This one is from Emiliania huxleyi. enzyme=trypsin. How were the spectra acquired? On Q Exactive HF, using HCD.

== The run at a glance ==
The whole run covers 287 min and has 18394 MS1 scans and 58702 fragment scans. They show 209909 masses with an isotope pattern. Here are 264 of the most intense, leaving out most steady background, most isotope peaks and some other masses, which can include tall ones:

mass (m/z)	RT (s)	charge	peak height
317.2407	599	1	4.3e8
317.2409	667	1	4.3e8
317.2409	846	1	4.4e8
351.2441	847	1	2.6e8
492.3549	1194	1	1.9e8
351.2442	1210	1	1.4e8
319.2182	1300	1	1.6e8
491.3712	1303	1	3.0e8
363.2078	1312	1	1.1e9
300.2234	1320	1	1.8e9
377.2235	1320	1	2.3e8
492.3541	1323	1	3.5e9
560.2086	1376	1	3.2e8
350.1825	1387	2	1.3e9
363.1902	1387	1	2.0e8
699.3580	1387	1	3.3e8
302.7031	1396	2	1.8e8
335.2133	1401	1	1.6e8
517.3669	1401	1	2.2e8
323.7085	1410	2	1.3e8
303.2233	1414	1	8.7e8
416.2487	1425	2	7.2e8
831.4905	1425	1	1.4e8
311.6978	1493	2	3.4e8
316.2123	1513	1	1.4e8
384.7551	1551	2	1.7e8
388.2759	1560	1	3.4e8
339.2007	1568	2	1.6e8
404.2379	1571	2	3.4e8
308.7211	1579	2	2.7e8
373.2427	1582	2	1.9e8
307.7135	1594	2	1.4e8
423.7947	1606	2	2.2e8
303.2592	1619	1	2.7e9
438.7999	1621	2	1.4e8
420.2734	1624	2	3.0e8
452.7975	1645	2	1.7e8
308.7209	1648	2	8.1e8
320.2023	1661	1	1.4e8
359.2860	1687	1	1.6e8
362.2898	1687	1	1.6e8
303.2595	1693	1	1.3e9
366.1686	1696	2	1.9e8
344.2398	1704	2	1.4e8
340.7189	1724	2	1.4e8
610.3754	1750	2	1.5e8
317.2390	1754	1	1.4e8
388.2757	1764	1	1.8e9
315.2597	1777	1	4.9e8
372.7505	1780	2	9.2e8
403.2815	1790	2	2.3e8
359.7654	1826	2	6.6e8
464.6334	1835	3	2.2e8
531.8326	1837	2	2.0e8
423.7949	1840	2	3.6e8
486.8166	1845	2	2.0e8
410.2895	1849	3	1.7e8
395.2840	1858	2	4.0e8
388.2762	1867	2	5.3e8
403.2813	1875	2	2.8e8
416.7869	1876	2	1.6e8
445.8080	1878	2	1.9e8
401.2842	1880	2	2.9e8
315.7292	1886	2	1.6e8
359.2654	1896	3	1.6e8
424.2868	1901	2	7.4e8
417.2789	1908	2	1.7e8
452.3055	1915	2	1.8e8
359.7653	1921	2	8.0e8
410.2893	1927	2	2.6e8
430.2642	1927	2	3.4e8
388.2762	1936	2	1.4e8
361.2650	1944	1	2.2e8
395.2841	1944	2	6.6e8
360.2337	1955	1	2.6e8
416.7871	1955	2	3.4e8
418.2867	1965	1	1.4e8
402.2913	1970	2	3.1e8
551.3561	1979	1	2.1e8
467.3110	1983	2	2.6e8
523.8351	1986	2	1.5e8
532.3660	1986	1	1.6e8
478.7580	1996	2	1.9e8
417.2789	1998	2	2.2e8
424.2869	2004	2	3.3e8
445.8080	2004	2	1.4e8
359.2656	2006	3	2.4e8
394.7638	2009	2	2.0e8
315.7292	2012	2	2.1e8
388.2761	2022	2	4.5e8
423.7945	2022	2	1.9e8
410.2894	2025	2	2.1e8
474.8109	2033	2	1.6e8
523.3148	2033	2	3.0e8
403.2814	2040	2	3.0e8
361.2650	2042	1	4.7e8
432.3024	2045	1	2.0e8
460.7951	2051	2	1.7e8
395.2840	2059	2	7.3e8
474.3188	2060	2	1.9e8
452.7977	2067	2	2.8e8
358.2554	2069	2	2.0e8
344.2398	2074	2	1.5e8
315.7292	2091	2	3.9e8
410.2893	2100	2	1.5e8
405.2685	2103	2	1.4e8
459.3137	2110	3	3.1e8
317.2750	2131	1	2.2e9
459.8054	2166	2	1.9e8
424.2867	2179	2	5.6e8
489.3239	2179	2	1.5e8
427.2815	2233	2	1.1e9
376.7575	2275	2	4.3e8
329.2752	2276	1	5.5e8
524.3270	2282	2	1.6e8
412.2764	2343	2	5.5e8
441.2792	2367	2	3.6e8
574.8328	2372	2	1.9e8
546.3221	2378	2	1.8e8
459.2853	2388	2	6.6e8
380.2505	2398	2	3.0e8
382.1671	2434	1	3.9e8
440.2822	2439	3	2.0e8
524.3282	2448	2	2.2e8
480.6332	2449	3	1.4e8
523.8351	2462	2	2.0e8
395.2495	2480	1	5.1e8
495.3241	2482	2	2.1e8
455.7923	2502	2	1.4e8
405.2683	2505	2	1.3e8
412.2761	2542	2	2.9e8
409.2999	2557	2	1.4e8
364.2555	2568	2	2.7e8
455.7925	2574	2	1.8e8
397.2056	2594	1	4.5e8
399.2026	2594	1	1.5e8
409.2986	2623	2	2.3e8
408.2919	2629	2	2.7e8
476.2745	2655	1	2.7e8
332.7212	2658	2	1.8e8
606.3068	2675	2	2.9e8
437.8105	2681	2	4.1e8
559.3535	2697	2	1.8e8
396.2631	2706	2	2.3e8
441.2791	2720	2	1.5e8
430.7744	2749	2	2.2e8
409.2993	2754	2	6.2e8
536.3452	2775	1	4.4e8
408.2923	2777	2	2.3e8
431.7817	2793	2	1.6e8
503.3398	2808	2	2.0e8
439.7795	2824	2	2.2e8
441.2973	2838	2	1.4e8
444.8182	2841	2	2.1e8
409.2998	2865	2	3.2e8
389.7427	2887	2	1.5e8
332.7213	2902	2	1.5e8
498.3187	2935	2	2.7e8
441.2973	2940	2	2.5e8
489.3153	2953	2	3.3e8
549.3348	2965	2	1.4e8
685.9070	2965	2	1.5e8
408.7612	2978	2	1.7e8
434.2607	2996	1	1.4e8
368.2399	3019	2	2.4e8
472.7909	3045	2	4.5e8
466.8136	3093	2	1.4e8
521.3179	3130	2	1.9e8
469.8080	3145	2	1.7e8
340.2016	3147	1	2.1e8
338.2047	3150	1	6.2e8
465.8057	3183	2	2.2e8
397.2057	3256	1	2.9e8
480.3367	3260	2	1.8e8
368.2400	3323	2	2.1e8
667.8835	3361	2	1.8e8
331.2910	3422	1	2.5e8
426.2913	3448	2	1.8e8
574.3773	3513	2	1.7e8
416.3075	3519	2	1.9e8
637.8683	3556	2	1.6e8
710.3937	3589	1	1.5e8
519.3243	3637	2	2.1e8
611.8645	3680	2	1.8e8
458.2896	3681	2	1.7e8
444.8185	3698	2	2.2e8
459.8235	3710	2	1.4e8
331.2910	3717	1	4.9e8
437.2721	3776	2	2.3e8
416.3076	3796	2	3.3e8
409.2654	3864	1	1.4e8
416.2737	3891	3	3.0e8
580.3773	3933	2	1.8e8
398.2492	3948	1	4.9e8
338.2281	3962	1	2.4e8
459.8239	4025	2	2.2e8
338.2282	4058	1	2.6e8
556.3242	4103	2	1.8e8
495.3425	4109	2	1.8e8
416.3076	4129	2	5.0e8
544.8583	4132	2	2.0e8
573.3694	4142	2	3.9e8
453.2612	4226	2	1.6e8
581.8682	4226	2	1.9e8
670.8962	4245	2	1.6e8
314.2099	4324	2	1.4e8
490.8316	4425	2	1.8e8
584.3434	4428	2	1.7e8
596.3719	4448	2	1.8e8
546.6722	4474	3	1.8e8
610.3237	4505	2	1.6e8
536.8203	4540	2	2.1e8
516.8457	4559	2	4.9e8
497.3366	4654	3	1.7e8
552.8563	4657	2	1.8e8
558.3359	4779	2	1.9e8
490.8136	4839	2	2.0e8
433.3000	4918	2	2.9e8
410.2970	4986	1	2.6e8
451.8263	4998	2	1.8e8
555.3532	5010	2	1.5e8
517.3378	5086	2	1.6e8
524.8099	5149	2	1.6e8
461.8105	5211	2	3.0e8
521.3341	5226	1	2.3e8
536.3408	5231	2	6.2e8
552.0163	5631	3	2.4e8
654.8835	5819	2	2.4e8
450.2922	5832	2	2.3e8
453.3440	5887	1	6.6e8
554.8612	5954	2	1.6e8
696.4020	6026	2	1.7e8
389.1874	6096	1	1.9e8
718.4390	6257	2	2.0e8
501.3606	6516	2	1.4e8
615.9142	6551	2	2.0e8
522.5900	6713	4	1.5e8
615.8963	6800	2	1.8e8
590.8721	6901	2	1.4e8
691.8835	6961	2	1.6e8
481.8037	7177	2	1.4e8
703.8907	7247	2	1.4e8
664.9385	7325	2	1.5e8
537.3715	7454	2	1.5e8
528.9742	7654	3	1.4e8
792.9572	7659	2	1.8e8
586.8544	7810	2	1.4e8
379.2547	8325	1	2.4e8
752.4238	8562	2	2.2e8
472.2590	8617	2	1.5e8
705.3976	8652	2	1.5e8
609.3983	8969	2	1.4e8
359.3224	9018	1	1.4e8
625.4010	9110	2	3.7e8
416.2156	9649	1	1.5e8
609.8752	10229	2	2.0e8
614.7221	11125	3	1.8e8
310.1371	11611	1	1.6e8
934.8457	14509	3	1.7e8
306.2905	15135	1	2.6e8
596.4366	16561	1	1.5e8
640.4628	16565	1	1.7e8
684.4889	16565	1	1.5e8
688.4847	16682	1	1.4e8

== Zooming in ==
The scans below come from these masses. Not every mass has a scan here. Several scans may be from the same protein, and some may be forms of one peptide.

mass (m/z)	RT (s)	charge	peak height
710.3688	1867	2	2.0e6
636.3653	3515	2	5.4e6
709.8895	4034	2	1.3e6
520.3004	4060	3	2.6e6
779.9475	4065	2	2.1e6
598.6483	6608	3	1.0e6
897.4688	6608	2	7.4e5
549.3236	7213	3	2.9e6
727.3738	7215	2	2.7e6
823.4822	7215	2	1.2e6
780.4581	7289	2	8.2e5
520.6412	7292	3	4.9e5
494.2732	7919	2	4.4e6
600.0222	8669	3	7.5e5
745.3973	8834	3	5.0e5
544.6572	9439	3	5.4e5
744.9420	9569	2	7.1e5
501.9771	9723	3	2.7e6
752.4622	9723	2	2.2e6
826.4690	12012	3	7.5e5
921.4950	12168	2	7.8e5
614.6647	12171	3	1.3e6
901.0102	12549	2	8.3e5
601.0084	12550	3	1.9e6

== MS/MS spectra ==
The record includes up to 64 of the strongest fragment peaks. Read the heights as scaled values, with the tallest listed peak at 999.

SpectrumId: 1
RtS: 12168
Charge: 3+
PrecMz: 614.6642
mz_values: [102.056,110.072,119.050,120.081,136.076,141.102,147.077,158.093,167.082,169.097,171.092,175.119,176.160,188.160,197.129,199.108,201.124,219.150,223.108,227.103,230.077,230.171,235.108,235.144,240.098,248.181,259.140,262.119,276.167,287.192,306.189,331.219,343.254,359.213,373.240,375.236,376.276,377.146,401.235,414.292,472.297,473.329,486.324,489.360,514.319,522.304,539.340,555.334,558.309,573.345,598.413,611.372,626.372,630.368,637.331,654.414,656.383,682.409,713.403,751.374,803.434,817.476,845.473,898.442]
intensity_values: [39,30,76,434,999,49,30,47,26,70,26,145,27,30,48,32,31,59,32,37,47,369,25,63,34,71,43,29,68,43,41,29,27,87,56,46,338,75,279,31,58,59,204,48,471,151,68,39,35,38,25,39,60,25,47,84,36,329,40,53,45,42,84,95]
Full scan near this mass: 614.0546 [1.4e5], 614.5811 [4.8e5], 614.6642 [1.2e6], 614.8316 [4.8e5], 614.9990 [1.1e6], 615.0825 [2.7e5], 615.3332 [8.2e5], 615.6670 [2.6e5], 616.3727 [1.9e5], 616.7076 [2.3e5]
Best match: (+229.16)-GNIPAYVFNDFVTR
Probability: 99%
Source protein: Uncharacterized protein (EHUX00137_LOCUS24564, A0A7S3SR31)
Peaks accounted for: immonium Y 136.076, b3 514.319, immonium F 120.081, intact tag 230.171, b5 682.409, b2 401.235, a3 486.324, y4 522.304, y1 175.119, y7 898.442, a5 654.414, b6 845.473, int. FND 377.146, int. PA 169.097, y2 276.167, a2 373.240, y6 751.374, int. PA-CO 141.102, y5 637.331, y1-NH3 158.093, int. ND 230.077, y3 375.236, b1 287.192, y2-NH3 259.140, a6 817.476, b4 611.372, int. VT 201.124, int. FN 262.119, int. AY 235.108

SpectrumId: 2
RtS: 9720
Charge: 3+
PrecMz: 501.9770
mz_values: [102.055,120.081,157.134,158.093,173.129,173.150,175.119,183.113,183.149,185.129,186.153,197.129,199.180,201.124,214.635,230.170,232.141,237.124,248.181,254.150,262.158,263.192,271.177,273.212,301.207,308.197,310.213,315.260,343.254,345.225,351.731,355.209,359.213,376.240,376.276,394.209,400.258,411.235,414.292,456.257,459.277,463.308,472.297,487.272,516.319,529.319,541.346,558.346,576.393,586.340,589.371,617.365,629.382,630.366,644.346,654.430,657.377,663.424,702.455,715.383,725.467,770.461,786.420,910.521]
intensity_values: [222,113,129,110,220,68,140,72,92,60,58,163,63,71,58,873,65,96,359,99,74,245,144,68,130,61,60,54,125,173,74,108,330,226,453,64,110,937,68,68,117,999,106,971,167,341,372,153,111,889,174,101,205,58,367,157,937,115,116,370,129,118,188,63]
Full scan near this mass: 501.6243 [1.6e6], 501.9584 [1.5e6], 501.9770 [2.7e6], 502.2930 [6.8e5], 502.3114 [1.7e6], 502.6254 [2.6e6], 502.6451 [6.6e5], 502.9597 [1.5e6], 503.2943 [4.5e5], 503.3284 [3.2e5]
Best match: (+229.16)-AIDGALASLSK(+229.16)
Probability: 99%
Source protein: Uncharacterized protein (EHUX00137_LOCUS24564, A0A7S3SR31)
Peaks accounted for: y2 463.308, b5 657.377, b4 586.340, intact tag 230.170, y1 376.276, b3 529.319, a5 629.382, a4 558.346, b1 301.207, b6 770.461, y4 663.424, y3 576.393, b2 414.292, a1 273.212, b8-H2O 910.521

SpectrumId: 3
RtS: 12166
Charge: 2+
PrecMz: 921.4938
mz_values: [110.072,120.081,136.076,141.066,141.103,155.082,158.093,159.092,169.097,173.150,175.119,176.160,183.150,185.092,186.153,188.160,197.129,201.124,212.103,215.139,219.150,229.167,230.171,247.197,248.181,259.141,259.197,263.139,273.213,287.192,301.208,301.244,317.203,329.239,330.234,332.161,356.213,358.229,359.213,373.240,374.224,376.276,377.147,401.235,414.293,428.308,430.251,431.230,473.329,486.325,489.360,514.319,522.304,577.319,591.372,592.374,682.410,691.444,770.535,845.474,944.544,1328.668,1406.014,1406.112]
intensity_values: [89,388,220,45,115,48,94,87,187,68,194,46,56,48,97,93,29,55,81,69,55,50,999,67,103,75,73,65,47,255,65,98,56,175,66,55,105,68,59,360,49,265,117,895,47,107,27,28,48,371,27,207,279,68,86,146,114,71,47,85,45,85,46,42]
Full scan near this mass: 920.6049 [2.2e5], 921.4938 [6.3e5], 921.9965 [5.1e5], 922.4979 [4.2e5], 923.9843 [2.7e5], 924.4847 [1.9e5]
The same neutral mass as scan 1, at another charge and at about the same time. The peaks in common include that scan's b1, b2, b3, b5, b6, y1 and y4.
Best match: (+229.16)-GNIPAYVFNDFVTR
Probability: 99%
Source protein: Uncharacterized protein (EHUX00137_LOCUS24564, A0A7S3SR31)
Peaks accounted for: intact tag 230.171, b2 401.235, immonium F 120.081, a3 486.325, a2 373.240, y4 522.304, b1 287.192, immonium Y 136.076, b3 514.319, y1 175.119, int. PA 169.097, int. FND 377.147, int. PA-CO 141.103, b5 682.410, y1-NH3 158.093, b6 845.474, y11 1328.668, y2-NH3 259.141, a1 259.197, int. YV 263.139, int. VT 201.124, int. PAY 332.161, b7 944.544, int. PAYV 431.230

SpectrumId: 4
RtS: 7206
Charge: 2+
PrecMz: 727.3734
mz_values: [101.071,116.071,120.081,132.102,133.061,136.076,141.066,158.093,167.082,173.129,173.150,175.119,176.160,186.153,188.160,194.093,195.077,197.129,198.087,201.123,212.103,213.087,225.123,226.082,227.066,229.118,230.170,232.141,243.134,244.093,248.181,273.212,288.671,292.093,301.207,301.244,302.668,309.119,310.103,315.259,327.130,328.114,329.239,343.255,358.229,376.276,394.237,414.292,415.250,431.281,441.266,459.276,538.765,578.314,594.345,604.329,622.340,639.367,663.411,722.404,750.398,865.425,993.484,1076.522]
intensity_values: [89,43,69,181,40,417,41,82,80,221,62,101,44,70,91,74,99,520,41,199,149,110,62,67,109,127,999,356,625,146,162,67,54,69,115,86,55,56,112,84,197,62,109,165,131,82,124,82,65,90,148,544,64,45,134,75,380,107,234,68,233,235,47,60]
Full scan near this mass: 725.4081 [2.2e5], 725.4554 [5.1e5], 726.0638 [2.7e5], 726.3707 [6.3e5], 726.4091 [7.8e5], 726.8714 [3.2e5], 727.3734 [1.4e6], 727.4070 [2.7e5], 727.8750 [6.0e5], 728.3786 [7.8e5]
Best match: (+229.16)-AGTYQDQTVEL
Probability: 95%
Source protein: UTP--glucose-1-phosphate uridylyltransferase (EHUX00137_LOCUS15581, A0A7S3S7B5)
Peaks accounted for: intact tag 230.170, y2-H2O 243.134, b3 459.276, immonium Y 136.076, b4 622.340, b6 865.425, b5 750.398, y1 132.102, b3-H2O 441.266, a4 594.345, b2 358.229, b1 301.207, a3 431.281, immonium Q 101.071, b4-H2O 604.329, a5 722.404, a1 273.212, b8-H2O 1076.522, b7 993.484

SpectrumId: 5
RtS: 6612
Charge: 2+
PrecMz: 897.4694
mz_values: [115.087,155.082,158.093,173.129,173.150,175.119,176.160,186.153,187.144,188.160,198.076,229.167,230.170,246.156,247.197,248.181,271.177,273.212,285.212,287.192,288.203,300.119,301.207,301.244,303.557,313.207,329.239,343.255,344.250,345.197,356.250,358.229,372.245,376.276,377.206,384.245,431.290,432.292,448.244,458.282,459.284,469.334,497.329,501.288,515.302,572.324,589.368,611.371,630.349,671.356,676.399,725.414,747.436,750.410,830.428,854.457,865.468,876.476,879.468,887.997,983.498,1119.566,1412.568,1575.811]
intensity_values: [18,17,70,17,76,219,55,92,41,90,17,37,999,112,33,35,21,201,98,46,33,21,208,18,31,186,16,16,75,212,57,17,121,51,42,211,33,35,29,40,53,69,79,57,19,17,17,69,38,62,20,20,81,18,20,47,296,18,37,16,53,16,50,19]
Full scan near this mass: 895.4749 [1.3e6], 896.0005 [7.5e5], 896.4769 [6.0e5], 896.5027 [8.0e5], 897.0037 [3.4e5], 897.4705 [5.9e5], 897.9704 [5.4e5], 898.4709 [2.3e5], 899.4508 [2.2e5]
Best match: (+229.16)-M(+15.99)ALNNEEASLSTIR
Probability: 90%
Source protein: Uncharacterized protein (EHUX00137_LOCUS24564, A0A7S3SR31)
Peaks accounted for: intact tag 230.170, p-CH4SO 2+ 865.468, y1 175.119, b2-CH4SO 384.245, y7 747.436, b3-CH4SO 497.329, y1-NH3 158.093, b4-CH4SO 611.371, b7-CH4SO 983.498, b6-CH4SO 854.457, b1 377.206, y2 288.203, b2 448.244, y2-NH3 271.177, y6 676.399, b5-CH4SO 725.414, y8 876.476, y5 589.368, y10 1119.566

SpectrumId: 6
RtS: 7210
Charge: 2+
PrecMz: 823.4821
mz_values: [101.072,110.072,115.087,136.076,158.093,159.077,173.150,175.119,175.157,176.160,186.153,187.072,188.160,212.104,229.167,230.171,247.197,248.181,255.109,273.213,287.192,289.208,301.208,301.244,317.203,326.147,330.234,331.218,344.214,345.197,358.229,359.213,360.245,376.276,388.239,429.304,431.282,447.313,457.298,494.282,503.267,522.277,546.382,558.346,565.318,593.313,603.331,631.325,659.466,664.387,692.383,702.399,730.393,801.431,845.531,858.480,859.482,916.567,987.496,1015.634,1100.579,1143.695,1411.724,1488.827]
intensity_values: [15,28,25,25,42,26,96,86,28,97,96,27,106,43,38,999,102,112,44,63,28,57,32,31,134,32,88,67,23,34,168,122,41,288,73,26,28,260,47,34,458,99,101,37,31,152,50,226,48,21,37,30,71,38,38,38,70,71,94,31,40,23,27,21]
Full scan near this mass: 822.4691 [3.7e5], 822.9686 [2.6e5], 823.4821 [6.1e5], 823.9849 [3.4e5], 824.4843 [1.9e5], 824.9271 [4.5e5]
Best match: (+229.16)-SADQVAGEIVAK(+229.16)
Probability: 99%
Source protein: (d)CMP kinase (EHUX00137_LOCUS47536, A0A6S9VD53)
Peaks accounted for: intact tag 230.171, b3 503.267, y1 376.276, y2 447.313, b4 631.325, b1 317.203, y3 546.382, b8 987.496, b2 388.239, b5 730.393, y7 916.567, a1 289.208, a4 603.331, y4 659.466, a2 360.245, b9 1100.579, y6 845.531, b6 801.431, y8 1015.634, a5 702.399, y2-H2O 429.304, y9 1143.695, immonium Q 101.072

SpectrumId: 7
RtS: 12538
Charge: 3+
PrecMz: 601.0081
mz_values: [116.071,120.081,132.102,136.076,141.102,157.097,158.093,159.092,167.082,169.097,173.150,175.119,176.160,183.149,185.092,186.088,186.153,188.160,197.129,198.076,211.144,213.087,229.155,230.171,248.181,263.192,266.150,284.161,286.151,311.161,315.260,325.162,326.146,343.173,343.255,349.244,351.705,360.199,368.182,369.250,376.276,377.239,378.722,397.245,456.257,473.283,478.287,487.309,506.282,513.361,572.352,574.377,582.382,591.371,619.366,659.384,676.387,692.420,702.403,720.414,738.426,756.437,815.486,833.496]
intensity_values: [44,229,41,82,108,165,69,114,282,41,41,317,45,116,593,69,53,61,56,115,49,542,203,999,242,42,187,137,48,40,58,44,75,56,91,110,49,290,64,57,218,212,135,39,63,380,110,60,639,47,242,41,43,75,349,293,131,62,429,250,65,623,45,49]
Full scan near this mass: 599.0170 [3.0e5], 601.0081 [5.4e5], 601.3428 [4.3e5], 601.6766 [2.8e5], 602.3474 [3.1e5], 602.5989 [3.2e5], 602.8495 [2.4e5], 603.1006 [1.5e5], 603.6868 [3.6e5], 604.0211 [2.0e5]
Best match: (+229.16)-FELTLPDPSVIGQR
Probability: 99%
Source protein: (d)CMP kinase (EHUX00137_LOCUS47536, A0A6S9VD53)
Peaks accounted for: intact tag 230.171, b2 506.282, y7 756.437, int. PS 185.092, int. PD 213.087, b4-H2O 702.403, y4 473.283, b3 619.366, y1 175.119, y6 659.384, y3 360.199, int. PS-H2O 167.082, b4 720.414, y5 572.352, immonium F 120.081, b1 377.239, int. PSV-H2O 266.150, int. PS-CO 157.097, int. PSV 284.161, y7 2+ 378.722, int. LP-CO 183.149, a1 349.244, a2 478.287, a3 591.371, int. GQ 186.088, y1-NH3 158.093, y7-H2O 738.426, y4-NH3 456.257, a4 692.420, y3-NH3 343.173, int. LP 211.144, b5 833.496, y2-NH3 286.151, b5-H2O 815.486, int. PSVI 397.245

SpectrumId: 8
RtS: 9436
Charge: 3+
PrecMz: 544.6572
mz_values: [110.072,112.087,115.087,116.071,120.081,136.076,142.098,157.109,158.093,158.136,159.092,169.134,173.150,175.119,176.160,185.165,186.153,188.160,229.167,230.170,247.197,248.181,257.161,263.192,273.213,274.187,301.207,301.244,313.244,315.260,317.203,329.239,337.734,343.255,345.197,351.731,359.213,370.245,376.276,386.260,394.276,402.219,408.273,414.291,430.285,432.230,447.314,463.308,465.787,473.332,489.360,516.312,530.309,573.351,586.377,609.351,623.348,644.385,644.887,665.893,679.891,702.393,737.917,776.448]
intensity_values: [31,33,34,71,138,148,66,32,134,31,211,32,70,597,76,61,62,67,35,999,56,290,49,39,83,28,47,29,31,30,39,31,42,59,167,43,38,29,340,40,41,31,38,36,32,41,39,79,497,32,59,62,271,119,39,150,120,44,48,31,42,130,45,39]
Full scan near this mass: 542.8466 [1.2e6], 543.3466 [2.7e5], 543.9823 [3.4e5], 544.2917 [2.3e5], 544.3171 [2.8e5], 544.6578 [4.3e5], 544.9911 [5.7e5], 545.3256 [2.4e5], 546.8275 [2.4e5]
Best match: (+229.16)-DK(+229.16)LDEWLVR
Probability: 99%
Source protein: Uncharacterized protein (EMIHUDRAFT_466532, R1DYY2)
Peaks accounted for: intact tag 230.170, y1 175.119, b4 2+ 465.787, b5 2+ 530.309, immonium W 159.092, b1 345.197, y1-NH3 158.093, y5 702.393, b6 2+ 623.348, y4 573.351, y2-NH3 257.161, y8 2+ M+1 644.887, y8 2+ 644.385, b2 2+ 351.731, b7 2+ 679.891, a1 317.203, int. K(+229.16)LD 586.377, b3 2+ 408.273, immonium R-NH3 112.087, y1-H2O 157.109, y3-NH3 370.245, y2 274.187

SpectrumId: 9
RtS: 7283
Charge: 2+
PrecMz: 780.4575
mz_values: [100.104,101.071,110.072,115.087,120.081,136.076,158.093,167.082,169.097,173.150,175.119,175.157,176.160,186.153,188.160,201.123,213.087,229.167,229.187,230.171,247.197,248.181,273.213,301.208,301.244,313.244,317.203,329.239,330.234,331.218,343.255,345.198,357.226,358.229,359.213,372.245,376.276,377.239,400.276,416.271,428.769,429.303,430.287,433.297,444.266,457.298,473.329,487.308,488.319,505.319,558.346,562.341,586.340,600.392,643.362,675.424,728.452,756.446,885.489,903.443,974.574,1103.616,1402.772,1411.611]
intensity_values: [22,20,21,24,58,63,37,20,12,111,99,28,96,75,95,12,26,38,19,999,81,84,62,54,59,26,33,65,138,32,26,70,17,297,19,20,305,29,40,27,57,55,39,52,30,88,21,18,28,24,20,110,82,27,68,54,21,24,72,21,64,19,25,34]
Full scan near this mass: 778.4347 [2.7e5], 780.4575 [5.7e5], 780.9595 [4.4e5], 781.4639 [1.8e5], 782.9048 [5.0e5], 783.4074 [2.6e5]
Best match: (+229.16)-QVEGLEIGEK(+229.16)
Probability: 99%
Source protein: Uncharacterized protein (EHUX00137_LOCUS24564, A0A7S3SR31)
Peaks accounted for: intact tag 230.171, y1 376.276, b1 358.229, a1 330.234, y3 562.341, b2 457.298, b3 586.340, b6 885.489, b4 643.362, y7 974.574, a2 429.303, y4 675.424, y2 505.319, b5 756.446, a5 728.452, immonium Q 101.071, a3 558.346, y8 1103.616, y2-H2O 487.308

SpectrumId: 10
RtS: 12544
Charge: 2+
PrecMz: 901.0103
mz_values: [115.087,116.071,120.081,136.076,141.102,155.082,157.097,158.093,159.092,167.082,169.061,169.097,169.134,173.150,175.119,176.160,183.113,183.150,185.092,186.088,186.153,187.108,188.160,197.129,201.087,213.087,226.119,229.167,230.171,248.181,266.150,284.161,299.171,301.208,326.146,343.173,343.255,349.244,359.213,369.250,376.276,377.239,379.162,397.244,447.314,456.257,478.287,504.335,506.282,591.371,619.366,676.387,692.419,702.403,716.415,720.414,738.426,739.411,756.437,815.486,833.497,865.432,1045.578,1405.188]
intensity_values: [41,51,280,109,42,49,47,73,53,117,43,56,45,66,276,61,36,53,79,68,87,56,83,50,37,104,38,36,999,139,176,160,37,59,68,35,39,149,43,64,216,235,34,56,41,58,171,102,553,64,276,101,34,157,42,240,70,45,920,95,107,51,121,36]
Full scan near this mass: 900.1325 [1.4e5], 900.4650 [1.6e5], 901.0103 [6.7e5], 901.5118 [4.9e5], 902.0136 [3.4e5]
Same neutral mass as scan 7, at another charge and at about the same time. Recurring here: that scan's b1, b2, b3, b4, b5, y1 and y7.
Best match: (+229.16)-FELTLPDPSVIGQR
Probability: 99%
Source protein: (d)CMP kinase (EHUX00137_LOCUS47536, A0A6S9VD53)
Peaks accounted for: intact tag 230.171, y7 756.437, b2 506.282, immonium F 120.081, b3 619.366, y1 175.119, b4 720.414, b1 377.239, int. PSV-H2O 266.150, a2 478.287, int. PSV 284.161, b4-H2O 702.403, a1 349.244, b7 1045.578, int. PS-H2O 167.082, b5 833.497, int. PD 213.087, b5-H2O 815.486, int. PS 185.092, y1-NH3 158.093, y7-H2O 738.426, int. GQ 186.088, a3 591.371, y4-NH3 456.257, int. SV 187.108, int. SV-H2O 169.097, int. PSVI 397.244, int. PS-CO 157.097, y7-NH3 739.411, int. IGQ 299.171, y3-NH3 343.173, a4 692.419

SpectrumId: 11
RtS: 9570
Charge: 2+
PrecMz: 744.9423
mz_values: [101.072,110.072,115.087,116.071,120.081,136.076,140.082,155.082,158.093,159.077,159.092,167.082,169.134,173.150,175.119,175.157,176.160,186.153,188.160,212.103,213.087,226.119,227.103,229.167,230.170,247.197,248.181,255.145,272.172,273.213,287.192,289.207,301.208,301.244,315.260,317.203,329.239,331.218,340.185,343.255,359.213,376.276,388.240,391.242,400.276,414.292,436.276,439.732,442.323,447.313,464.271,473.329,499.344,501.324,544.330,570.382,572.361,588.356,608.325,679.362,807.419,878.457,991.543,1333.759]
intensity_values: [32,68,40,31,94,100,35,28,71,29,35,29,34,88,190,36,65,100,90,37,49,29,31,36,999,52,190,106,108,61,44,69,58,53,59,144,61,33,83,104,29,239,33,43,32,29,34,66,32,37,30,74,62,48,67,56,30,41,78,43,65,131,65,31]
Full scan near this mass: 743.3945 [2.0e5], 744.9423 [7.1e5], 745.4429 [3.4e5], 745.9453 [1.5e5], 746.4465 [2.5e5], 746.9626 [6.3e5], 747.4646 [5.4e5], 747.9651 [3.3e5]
Best match: (+229.16)-SFSGAQAILIPR
Probability: 99%
Source protein: UTP--glucose-1-phosphate uridylyltransferase (EHUX00137_LOCUS15581, A0A7S3S7B5)
Peaks accounted for: intact tag 230.170, y1 175.119, b1 317.203, b7 878.457, y2 272.172, y2-NH3 255.145, immonium F 120.081, b4 608.325, y1-NH3 158.093, a1 289.207, b6 807.419, b8 991.543, b5 679.362, a2 436.276, immonium Q 101.072, b2 464.271

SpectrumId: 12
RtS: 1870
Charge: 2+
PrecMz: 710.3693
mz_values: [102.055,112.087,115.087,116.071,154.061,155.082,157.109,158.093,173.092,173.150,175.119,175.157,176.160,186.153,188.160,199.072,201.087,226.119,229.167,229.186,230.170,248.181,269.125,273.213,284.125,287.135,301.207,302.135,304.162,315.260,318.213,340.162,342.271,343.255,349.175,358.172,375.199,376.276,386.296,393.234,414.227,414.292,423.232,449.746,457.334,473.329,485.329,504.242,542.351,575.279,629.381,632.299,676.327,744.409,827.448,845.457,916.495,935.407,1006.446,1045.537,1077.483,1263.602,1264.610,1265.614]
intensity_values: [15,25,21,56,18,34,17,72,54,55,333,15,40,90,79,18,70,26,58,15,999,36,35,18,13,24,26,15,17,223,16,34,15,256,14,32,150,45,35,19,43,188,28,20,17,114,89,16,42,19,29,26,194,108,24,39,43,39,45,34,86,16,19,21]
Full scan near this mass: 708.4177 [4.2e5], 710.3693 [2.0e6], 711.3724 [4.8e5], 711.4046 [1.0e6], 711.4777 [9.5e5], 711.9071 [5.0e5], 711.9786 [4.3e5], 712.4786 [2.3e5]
Best match: (+229.16)-IAAGSDTAEAER
Probability: 99%
Source protein: Uncharacterized protein (EHUX00137_LOCUS24564, A0A7S3SR31)
Peaks accounted for: intact tag 230.170, y1 175.119, b1 343.255, a1 315.260, y6 676.327, b2 414.292, y3 375.199, b6 744.409, b3 485.329, y11 1077.483, y1-NH3 158.093, int. AE 201.087, int. TA 173.092, y10 1006.446, b8 916.495, b4 542.351, b7 845.457, y9 935.407, a2 386.296, int. TA-H2O 155.082, b9 1045.537, y3-NH3 358.172, b5 629.381, immonium R-NH3 112.087, y2-NH3 287.135, b7-H2O 827.448, y5 575.279, y1-H2O 157.109, a3 457.334, y2 304.162, y4 504.242, immonium E 102.055, int. TAE 302.135, int. TAE-H2O 284.125

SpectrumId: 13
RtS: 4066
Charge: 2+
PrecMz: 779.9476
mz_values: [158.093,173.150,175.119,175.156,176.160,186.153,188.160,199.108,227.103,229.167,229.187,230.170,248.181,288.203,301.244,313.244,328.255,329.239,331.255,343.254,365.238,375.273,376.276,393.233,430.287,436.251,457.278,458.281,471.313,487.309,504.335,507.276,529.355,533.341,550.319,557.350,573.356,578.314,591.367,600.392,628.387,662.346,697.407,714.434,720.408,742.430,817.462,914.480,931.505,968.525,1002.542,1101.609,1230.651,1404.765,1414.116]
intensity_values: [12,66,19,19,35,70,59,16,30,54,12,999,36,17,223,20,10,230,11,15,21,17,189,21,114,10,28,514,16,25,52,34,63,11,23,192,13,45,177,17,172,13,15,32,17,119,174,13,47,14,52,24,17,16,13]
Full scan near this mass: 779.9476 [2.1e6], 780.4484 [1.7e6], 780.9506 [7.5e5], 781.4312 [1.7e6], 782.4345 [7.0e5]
Best match: (+229.16)-VEVANPESQK(+229.16)
Probability: 99%
Source protein: Uncharacterized protein (EHUX00137_LOCUS24564, A0A7S3SR31)
Peaks accounted for: intact tag 230.170, b2 458.281, b1 329.239, a1 301.244, b3 557.350, y1 376.276, y3 591.367, y5 817.462, b4 628.387, b5 742.430, a2 430.287, a3 529.355, y7 1002.542, y2 504.335, y6 931.505, a5 714.434, int. PE 227.103, y2-NH3 487.309, y8 1101.609, y9 1230.651, a4 600.392, y4 720.408, int. PE-CO 199.108, b7 968.525, y6-NH3 914.480, y3-H2O 573.356

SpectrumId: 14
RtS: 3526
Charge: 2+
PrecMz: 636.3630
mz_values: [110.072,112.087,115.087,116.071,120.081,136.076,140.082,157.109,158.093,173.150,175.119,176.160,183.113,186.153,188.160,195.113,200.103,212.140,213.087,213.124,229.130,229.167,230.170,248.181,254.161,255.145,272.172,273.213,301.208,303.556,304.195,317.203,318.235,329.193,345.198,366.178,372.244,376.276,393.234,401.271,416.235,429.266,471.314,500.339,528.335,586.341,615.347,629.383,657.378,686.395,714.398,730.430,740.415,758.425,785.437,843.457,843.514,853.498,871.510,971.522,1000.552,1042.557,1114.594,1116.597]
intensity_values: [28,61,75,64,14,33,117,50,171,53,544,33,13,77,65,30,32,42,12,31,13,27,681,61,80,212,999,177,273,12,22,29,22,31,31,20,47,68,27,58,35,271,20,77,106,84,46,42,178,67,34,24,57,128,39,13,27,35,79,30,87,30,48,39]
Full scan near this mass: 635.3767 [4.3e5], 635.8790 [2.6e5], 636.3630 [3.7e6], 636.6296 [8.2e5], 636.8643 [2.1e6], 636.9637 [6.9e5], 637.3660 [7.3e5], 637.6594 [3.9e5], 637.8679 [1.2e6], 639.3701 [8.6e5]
Best match: (+229.16)-AQVETLEPR
Probability: 99%
Source protein: Uncharacterized protein (EHUX00137_LOCUS24564, A0A7S3SR31)
Peaks accounted for: y2 272.172, intact tag 230.170, y1 175.119, b1 301.208, b2 429.266, y2-NH3 255.145, b4 657.378, a1 273.213, y1-NH3 158.093, b5 758.425, b3 528.335, b7 1000.552, y2-H2O 254.161, b6 871.510, a3 500.339, immonium R-NH3 112.087, a2 401.271, b5-H2O 740.415, y1-H2O 157.109, y5 615.347, a4 629.383, b6-H2O 853.498, y8 971.522, a6 843.514, a5 730.430, y7 843.457

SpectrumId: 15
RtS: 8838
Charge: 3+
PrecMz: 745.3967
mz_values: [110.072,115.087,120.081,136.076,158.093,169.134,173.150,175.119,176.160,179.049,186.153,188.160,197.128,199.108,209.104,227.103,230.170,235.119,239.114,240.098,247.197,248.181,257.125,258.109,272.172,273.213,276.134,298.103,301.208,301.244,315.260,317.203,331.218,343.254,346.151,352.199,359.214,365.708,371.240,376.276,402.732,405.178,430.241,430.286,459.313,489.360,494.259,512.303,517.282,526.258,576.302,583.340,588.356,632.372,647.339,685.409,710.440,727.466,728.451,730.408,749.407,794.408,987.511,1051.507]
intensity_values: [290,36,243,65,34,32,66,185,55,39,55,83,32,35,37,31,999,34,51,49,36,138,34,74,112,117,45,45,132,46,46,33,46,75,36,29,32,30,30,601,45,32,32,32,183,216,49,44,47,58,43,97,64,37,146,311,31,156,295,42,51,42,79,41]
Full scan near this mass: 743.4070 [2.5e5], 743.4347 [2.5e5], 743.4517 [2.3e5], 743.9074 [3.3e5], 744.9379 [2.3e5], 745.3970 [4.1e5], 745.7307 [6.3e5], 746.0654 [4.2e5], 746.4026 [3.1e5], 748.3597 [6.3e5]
Best match: (+229.16)-AM(+15.99)GAAFQELLAHPEM(+15.99)K(+229.16)
Probability: 90%
Source protein: Uncharacterized protein (EHUX00137_LOCUS24564, A0A7S3SR31)
Peaks accounted for: intact tag 230.170, y1 376.276, y4-CH4SO 685.409, immonium H 110.072, immonium F 120.081, y2-CH4SO 459.313, b5 647.339, b1 301.208, a1 273.213, y8-H2O 2+ 583.340, b8-CH4SO 987.511, y3-CH4SO 588.356, y4 749.407, b4-CH4SO 512.303, b4 576.302, b6-CH4SO 730.408, b6 794.408, b8 1051.507, int. FQE 405.178

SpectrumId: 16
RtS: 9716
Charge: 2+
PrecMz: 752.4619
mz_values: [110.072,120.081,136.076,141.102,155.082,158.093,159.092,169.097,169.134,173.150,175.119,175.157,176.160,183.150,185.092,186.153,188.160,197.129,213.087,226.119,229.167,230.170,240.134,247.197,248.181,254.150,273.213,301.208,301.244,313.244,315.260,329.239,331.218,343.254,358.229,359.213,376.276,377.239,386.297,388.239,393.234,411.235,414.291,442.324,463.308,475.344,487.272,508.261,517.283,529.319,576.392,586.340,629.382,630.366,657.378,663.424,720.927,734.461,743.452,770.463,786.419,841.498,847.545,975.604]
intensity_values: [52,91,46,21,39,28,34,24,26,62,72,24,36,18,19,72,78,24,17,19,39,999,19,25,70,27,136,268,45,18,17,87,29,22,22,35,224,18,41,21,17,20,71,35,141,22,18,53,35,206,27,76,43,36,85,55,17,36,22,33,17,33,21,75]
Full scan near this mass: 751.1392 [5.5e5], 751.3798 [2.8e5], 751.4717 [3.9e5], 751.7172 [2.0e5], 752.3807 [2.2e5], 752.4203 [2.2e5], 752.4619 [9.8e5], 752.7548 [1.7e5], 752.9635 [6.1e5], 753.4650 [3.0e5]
Same neutral mass as scan 2, at another charge and at about the same time. Shared peaks include scan 2's b3, b4, b5, b6, y1, y2, y3 and y4.
Best match: (+229.16)-AIDGALASLSK(+229.16)
Probability: 99%
Source protein: Uncharacterized protein (EHUX00137_LOCUS24564, A0A7S3SR31)
Peaks accounted for: intact tag 230.170, b1 301.208, y1 376.276, b3 529.319, y2 463.308, a1 273.213, b5 657.378, b4 586.340, y8 975.604, b2 414.291, y4 663.424, a5 629.382, a2 386.297, y5 734.461, b7 841.498, b6 770.463, y3 576.392, p-H2O 2+ 743.452, y6 847.545

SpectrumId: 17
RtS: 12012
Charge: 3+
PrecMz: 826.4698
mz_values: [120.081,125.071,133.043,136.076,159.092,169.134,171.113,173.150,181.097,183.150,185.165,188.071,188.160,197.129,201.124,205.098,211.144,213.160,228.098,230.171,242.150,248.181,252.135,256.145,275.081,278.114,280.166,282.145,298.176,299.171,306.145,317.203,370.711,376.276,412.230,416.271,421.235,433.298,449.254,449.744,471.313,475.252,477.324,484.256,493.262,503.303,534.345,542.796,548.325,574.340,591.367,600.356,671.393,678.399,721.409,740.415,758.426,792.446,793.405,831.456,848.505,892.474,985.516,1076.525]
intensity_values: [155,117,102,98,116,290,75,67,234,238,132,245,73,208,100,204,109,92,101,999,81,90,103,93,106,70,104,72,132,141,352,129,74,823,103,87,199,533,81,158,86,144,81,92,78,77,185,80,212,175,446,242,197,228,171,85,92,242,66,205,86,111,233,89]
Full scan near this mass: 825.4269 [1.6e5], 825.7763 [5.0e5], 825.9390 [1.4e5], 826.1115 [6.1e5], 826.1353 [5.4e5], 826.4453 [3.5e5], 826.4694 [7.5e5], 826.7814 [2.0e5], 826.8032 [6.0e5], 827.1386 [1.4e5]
Best match: (+229.16)-LGAEASTGC(+57.02)VLVLQGLSGTGK(+229.16) isolated at M+1
Probability: 99%
Source protein: (d)CMP kinase (EHUX00137_LOCUS47536, A0A6S9VD53)
Peaks accounted for: intact tag 230.171, y1 376.276, y2 433.298, y4 591.367, b4 600.356, y5 678.399, b5 671.393, y3 534.345, y4-NH3 574.340, int. LQG 299.171, immonium C(cam) 133.043, b6 758.426, b9 1076.525, y2-NH3 416.271, y7 848.505, b3 471.313, b6-H2O 740.415

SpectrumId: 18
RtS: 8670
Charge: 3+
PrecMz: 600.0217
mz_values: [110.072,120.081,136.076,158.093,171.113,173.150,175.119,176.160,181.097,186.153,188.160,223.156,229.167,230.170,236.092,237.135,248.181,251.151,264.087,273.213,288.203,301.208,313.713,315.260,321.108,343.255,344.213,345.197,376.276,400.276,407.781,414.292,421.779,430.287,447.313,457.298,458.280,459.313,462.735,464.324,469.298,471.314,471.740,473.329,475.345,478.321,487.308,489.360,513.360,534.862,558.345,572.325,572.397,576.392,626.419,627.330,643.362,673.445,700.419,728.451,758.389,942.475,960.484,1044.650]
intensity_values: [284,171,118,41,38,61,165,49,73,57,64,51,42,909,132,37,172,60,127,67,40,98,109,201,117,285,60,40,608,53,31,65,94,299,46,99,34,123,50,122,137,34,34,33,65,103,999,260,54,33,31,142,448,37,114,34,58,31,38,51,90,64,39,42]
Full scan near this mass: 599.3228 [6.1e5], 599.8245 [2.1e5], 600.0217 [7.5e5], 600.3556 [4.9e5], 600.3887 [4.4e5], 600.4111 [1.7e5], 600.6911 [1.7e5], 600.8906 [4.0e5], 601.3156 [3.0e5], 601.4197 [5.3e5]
Best match: (+229.16)-NLDADTTLVHLK(+229.16)
Probability: 99%
Source protein: DNA replication complex GINS protein PSF2 (EHUX00137_LOCUS45747, A0A7S3X5E7)
Peaks accounted for: intact tag 230.170, y1 376.276, immonium H 110.072, y2 489.360, b3 572.325, y3 626.419, y3 2+ 313.713, b2 457.298, b5 758.389, b7-H2O 942.475, b1 344.213, b4 643.362, b7 960.484

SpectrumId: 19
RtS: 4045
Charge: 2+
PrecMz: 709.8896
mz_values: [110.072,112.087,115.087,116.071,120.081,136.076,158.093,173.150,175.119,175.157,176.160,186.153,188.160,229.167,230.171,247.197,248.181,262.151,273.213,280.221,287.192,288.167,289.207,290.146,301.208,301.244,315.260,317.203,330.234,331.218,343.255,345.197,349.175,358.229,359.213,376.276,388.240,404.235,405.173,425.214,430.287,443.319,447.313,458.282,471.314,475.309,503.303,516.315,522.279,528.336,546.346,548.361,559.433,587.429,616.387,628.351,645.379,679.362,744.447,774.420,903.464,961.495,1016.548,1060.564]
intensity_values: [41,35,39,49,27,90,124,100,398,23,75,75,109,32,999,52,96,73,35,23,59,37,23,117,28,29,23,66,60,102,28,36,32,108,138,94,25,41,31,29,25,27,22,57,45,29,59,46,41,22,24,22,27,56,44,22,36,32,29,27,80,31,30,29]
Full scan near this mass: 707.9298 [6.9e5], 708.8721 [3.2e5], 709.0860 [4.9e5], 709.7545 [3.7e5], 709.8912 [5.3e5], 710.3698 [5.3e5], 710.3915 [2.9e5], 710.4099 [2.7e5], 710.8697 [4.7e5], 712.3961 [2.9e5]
Best match: (+229.16)-EVSTAGEIVER
Probability: 99%
Source protein: Uncharacterized protein (EMIHUDRAFT_466532, R1DYY2)
Peaks accounted for: intact tag 230.171, y1 175.119, b1 359.213, y1-NH3 158.093, a1 331.218, b7 903.464, b2 458.282, y4 516.315, immonium R-NH3 112.087, y9 961.495, b8 1016.548, y10 1060.564, b6 774.420, a2 430.287, b4-H2O 628.351

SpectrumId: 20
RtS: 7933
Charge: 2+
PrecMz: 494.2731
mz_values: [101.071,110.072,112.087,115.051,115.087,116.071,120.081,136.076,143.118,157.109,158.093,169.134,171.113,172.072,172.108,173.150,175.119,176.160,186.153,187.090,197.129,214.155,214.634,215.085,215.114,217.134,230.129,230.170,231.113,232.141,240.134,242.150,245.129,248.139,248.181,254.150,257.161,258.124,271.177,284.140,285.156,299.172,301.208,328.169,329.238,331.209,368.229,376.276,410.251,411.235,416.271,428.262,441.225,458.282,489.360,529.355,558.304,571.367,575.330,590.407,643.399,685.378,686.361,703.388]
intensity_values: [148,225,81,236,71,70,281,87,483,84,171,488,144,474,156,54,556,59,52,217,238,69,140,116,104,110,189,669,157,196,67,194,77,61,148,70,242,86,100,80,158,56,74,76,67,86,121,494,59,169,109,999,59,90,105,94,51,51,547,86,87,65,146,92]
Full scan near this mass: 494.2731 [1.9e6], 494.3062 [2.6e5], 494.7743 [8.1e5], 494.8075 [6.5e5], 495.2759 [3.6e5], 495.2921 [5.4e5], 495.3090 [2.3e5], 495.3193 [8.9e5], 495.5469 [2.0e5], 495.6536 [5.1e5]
Best match: unknown

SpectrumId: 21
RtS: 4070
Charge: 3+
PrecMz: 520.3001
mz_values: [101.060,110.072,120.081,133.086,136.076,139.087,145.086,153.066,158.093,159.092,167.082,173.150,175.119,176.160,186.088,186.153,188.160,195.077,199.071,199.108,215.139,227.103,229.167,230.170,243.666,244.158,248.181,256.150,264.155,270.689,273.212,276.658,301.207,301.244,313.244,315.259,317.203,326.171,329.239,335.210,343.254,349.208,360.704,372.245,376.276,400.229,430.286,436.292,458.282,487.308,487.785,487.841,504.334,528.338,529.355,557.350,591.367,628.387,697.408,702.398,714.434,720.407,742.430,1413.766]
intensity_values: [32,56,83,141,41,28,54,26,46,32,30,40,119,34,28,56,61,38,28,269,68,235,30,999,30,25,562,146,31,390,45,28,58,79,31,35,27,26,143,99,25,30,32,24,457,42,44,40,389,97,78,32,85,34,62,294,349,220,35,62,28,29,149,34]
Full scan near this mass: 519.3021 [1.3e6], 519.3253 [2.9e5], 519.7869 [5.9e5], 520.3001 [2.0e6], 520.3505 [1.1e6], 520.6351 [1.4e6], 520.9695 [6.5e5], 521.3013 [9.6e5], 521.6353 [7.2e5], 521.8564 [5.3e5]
Same neutral mass as scan 13, at another charge and at about the same time. The peaks in common include that scan's b2, b3, b4, b5, y1, y2, y3 and y4.
Best match: (+229.16)-VEVANPESQK(+229.16)
Probability: 99%
Source protein: Uncharacterized protein (EHUX00137_LOCUS24564, A0A7S3SR31)
Peaks accounted for: intact tag 230.170, y1 376.276, b2 458.282, y3 591.367, b3 557.350, b4 628.387, b5 742.430, b1 329.239, y2-NH3 487.308, y2 504.334, a1 301.244, a3 529.355, y4-H2O 702.398, a2 430.286, y5-H2O 2+ 400.229, y4 720.407, a5 714.434, y2-NH3 2+ 244.158

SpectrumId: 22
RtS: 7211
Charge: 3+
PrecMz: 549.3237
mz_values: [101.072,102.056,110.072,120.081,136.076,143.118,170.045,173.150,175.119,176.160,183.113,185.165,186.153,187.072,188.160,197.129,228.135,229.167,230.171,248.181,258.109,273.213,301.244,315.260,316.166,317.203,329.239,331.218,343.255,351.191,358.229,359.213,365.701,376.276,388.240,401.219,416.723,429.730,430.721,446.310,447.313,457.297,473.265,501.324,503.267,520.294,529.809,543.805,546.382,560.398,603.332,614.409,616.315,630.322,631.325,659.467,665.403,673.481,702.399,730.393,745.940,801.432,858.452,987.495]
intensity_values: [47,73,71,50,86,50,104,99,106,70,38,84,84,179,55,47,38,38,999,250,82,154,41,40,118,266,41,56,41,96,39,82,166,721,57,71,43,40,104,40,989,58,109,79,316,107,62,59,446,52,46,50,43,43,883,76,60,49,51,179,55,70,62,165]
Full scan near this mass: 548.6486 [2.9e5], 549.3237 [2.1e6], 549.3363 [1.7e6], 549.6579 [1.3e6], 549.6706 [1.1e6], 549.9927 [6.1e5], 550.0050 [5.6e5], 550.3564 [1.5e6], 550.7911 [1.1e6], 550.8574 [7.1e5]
The same neutral mass as scan 6, at another charge and at about the same time. Recurring here: that scan's b4, b5, b6, b8, y1, y2, y3 and y4.
Best match: (+229.16)-SADQVAGEIVAK(+229.16)
Probability: 99%
Source protein: (d)CMP kinase (EHUX00137_LOCUS47536, A0A6S9VD53)
Peaks accounted for: intact tag 230.171, y2 447.313, b4 631.325, y1 376.276, y3 546.382, b3 503.267, b1 317.203, b5 730.393, int. AD 187.072, b8 987.495, int. AGE 258.109, y4 659.467, immonium E 102.056, b6 801.432, b7 858.452, b2 388.240, a5 702.399, immonium Q 101.072, a4 603.332, int. QV 228.135

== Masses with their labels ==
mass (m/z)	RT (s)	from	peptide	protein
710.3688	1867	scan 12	(+229.16)-IAAGSDTAEAER	Uncharacterized protein (A0A7S3SR31)
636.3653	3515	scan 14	(+229.16)-AQVETLEPR	Uncharacterized protein (A0A7S3SR31)
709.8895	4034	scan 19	(+229.16)-EVSTAGEIVER	Uncharacterized protein (R1DYY2)
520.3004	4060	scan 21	(+229.16)-VEVANPESQK(+229.16)	Uncharacterized protein (A0A7S3SR31)
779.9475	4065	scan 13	(+229.16)-VEVANPESQK(+229.16)	Uncharacterized protein (A0A7S3SR31)
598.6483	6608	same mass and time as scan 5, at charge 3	(+229.16)-M(+15.99)ALNNEEASLSTIR	Uncharacterized protein (A0A7S3SR31)
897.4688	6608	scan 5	(+229.16)-M(+15.99)ALNNEEASLSTIR	Uncharacterized protein (A0A7S3SR31)
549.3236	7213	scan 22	(+229.16)-SADQVAGEIVAK(+229.16)	(d)CMP kinase (A0A6S9VD53)
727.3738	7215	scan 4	(+229.16)-AGTYQDQTVEL	UTP--glucose-1-phosphate uridylyltransferase (A0A7S3S7B5)
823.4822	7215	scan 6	(+229.16)-SADQVAGEIVAK(+229.16)	(d)CMP kinase (A0A6S9VD53)
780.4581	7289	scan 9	(+229.16)-QVEGLEIGEK(+229.16)	Uncharacterized protein (A0A7S3SR31)
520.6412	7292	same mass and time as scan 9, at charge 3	(+229.16)-QVEGLEIGEK(+229.16)	Uncharacterized protein (A0A7S3SR31)
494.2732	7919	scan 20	no label	-
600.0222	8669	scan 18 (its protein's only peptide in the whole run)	(+229.16)-NLDADTTLVHLK(+229.16)	DNA replication complex GINS protein PSF2 (A0A7S3X5E7) (rests on one peptide)
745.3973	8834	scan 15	(+229.16)-AM(+15.99)GAAFQELLAHPEM(+15.99)K(+229.16)	Uncharacterized protein (A0A7S3SR31)
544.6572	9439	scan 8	(+229.16)-DK(+229.16)LDEWLVR	Uncharacterized protein (R1DYY2)
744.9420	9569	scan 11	(+229.16)-SFSGAQAILIPR	UTP--glucose-1-phosphate uridylyltransferase (A0A7S3S7B5)
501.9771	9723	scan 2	(+229.16)-AIDGALASLSK(+229.16)	Uncharacterized protein (A0A7S3SR31)
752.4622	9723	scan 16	(+229.16)-AIDGALASLSK(+229.16)	Uncharacterized protein (A0A7S3SR31)
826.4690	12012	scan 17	(+229.16)-LGAEASTGC(+57.02)VLVLQGLSGTGK(+229.16) isolated at M+1	(d)CMP kinase (A0A6S9VD53)
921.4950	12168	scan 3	(+229.16)-GNIPAYVFNDFVTR	Uncharacterized protein (A0A7S3SR31)
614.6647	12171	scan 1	(+229.16)-GNIPAYVFNDFVTR	Uncharacterized protein (A0A7S3SR31)
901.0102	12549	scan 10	(+229.16)-FELTLPDPSVIGQR	(d)CMP kinase (A0A6S9VD53)
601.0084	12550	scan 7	(+229.16)-FELTLPDPSVIGQR	(d)CMP kinase (A0A6S9VD53)

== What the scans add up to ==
- Scans 1, 2, 3, 5, 9, 12, 13, 14, 15, 16 and 21: 8 peptides of Uncharacterized protein (EHUX00137_LOCUS24564, A0A7S3SR31). These scans cover residues 242-255, 269-280, 288-301, 312-332, 339-363 and 372-381 of its 386 residues.
- Scans 4 and 11: 2 peptides of UTP--glucose-1-phosphate uridylyltransferase (EHUX00137_LOCUS15581, A0A7S3S7B5). These scans cover residues 170-181 and 283-293 of its 293 residues.
- Scans 6, 7, 10, 17 and 22: 3 peptides of (d)CMP kinase (EHUX00137_LOCUS47536, A0A6S9VD53). These scans cover residues 114-146 and 290-303 of its 357 residues.
- Scans 8 and 19: 2 peptides of Uncharacterized protein (EMIHUDRAFT_466532, R1DYY2). These scans cover residues 50-58 and 292-302 of its 323 residues.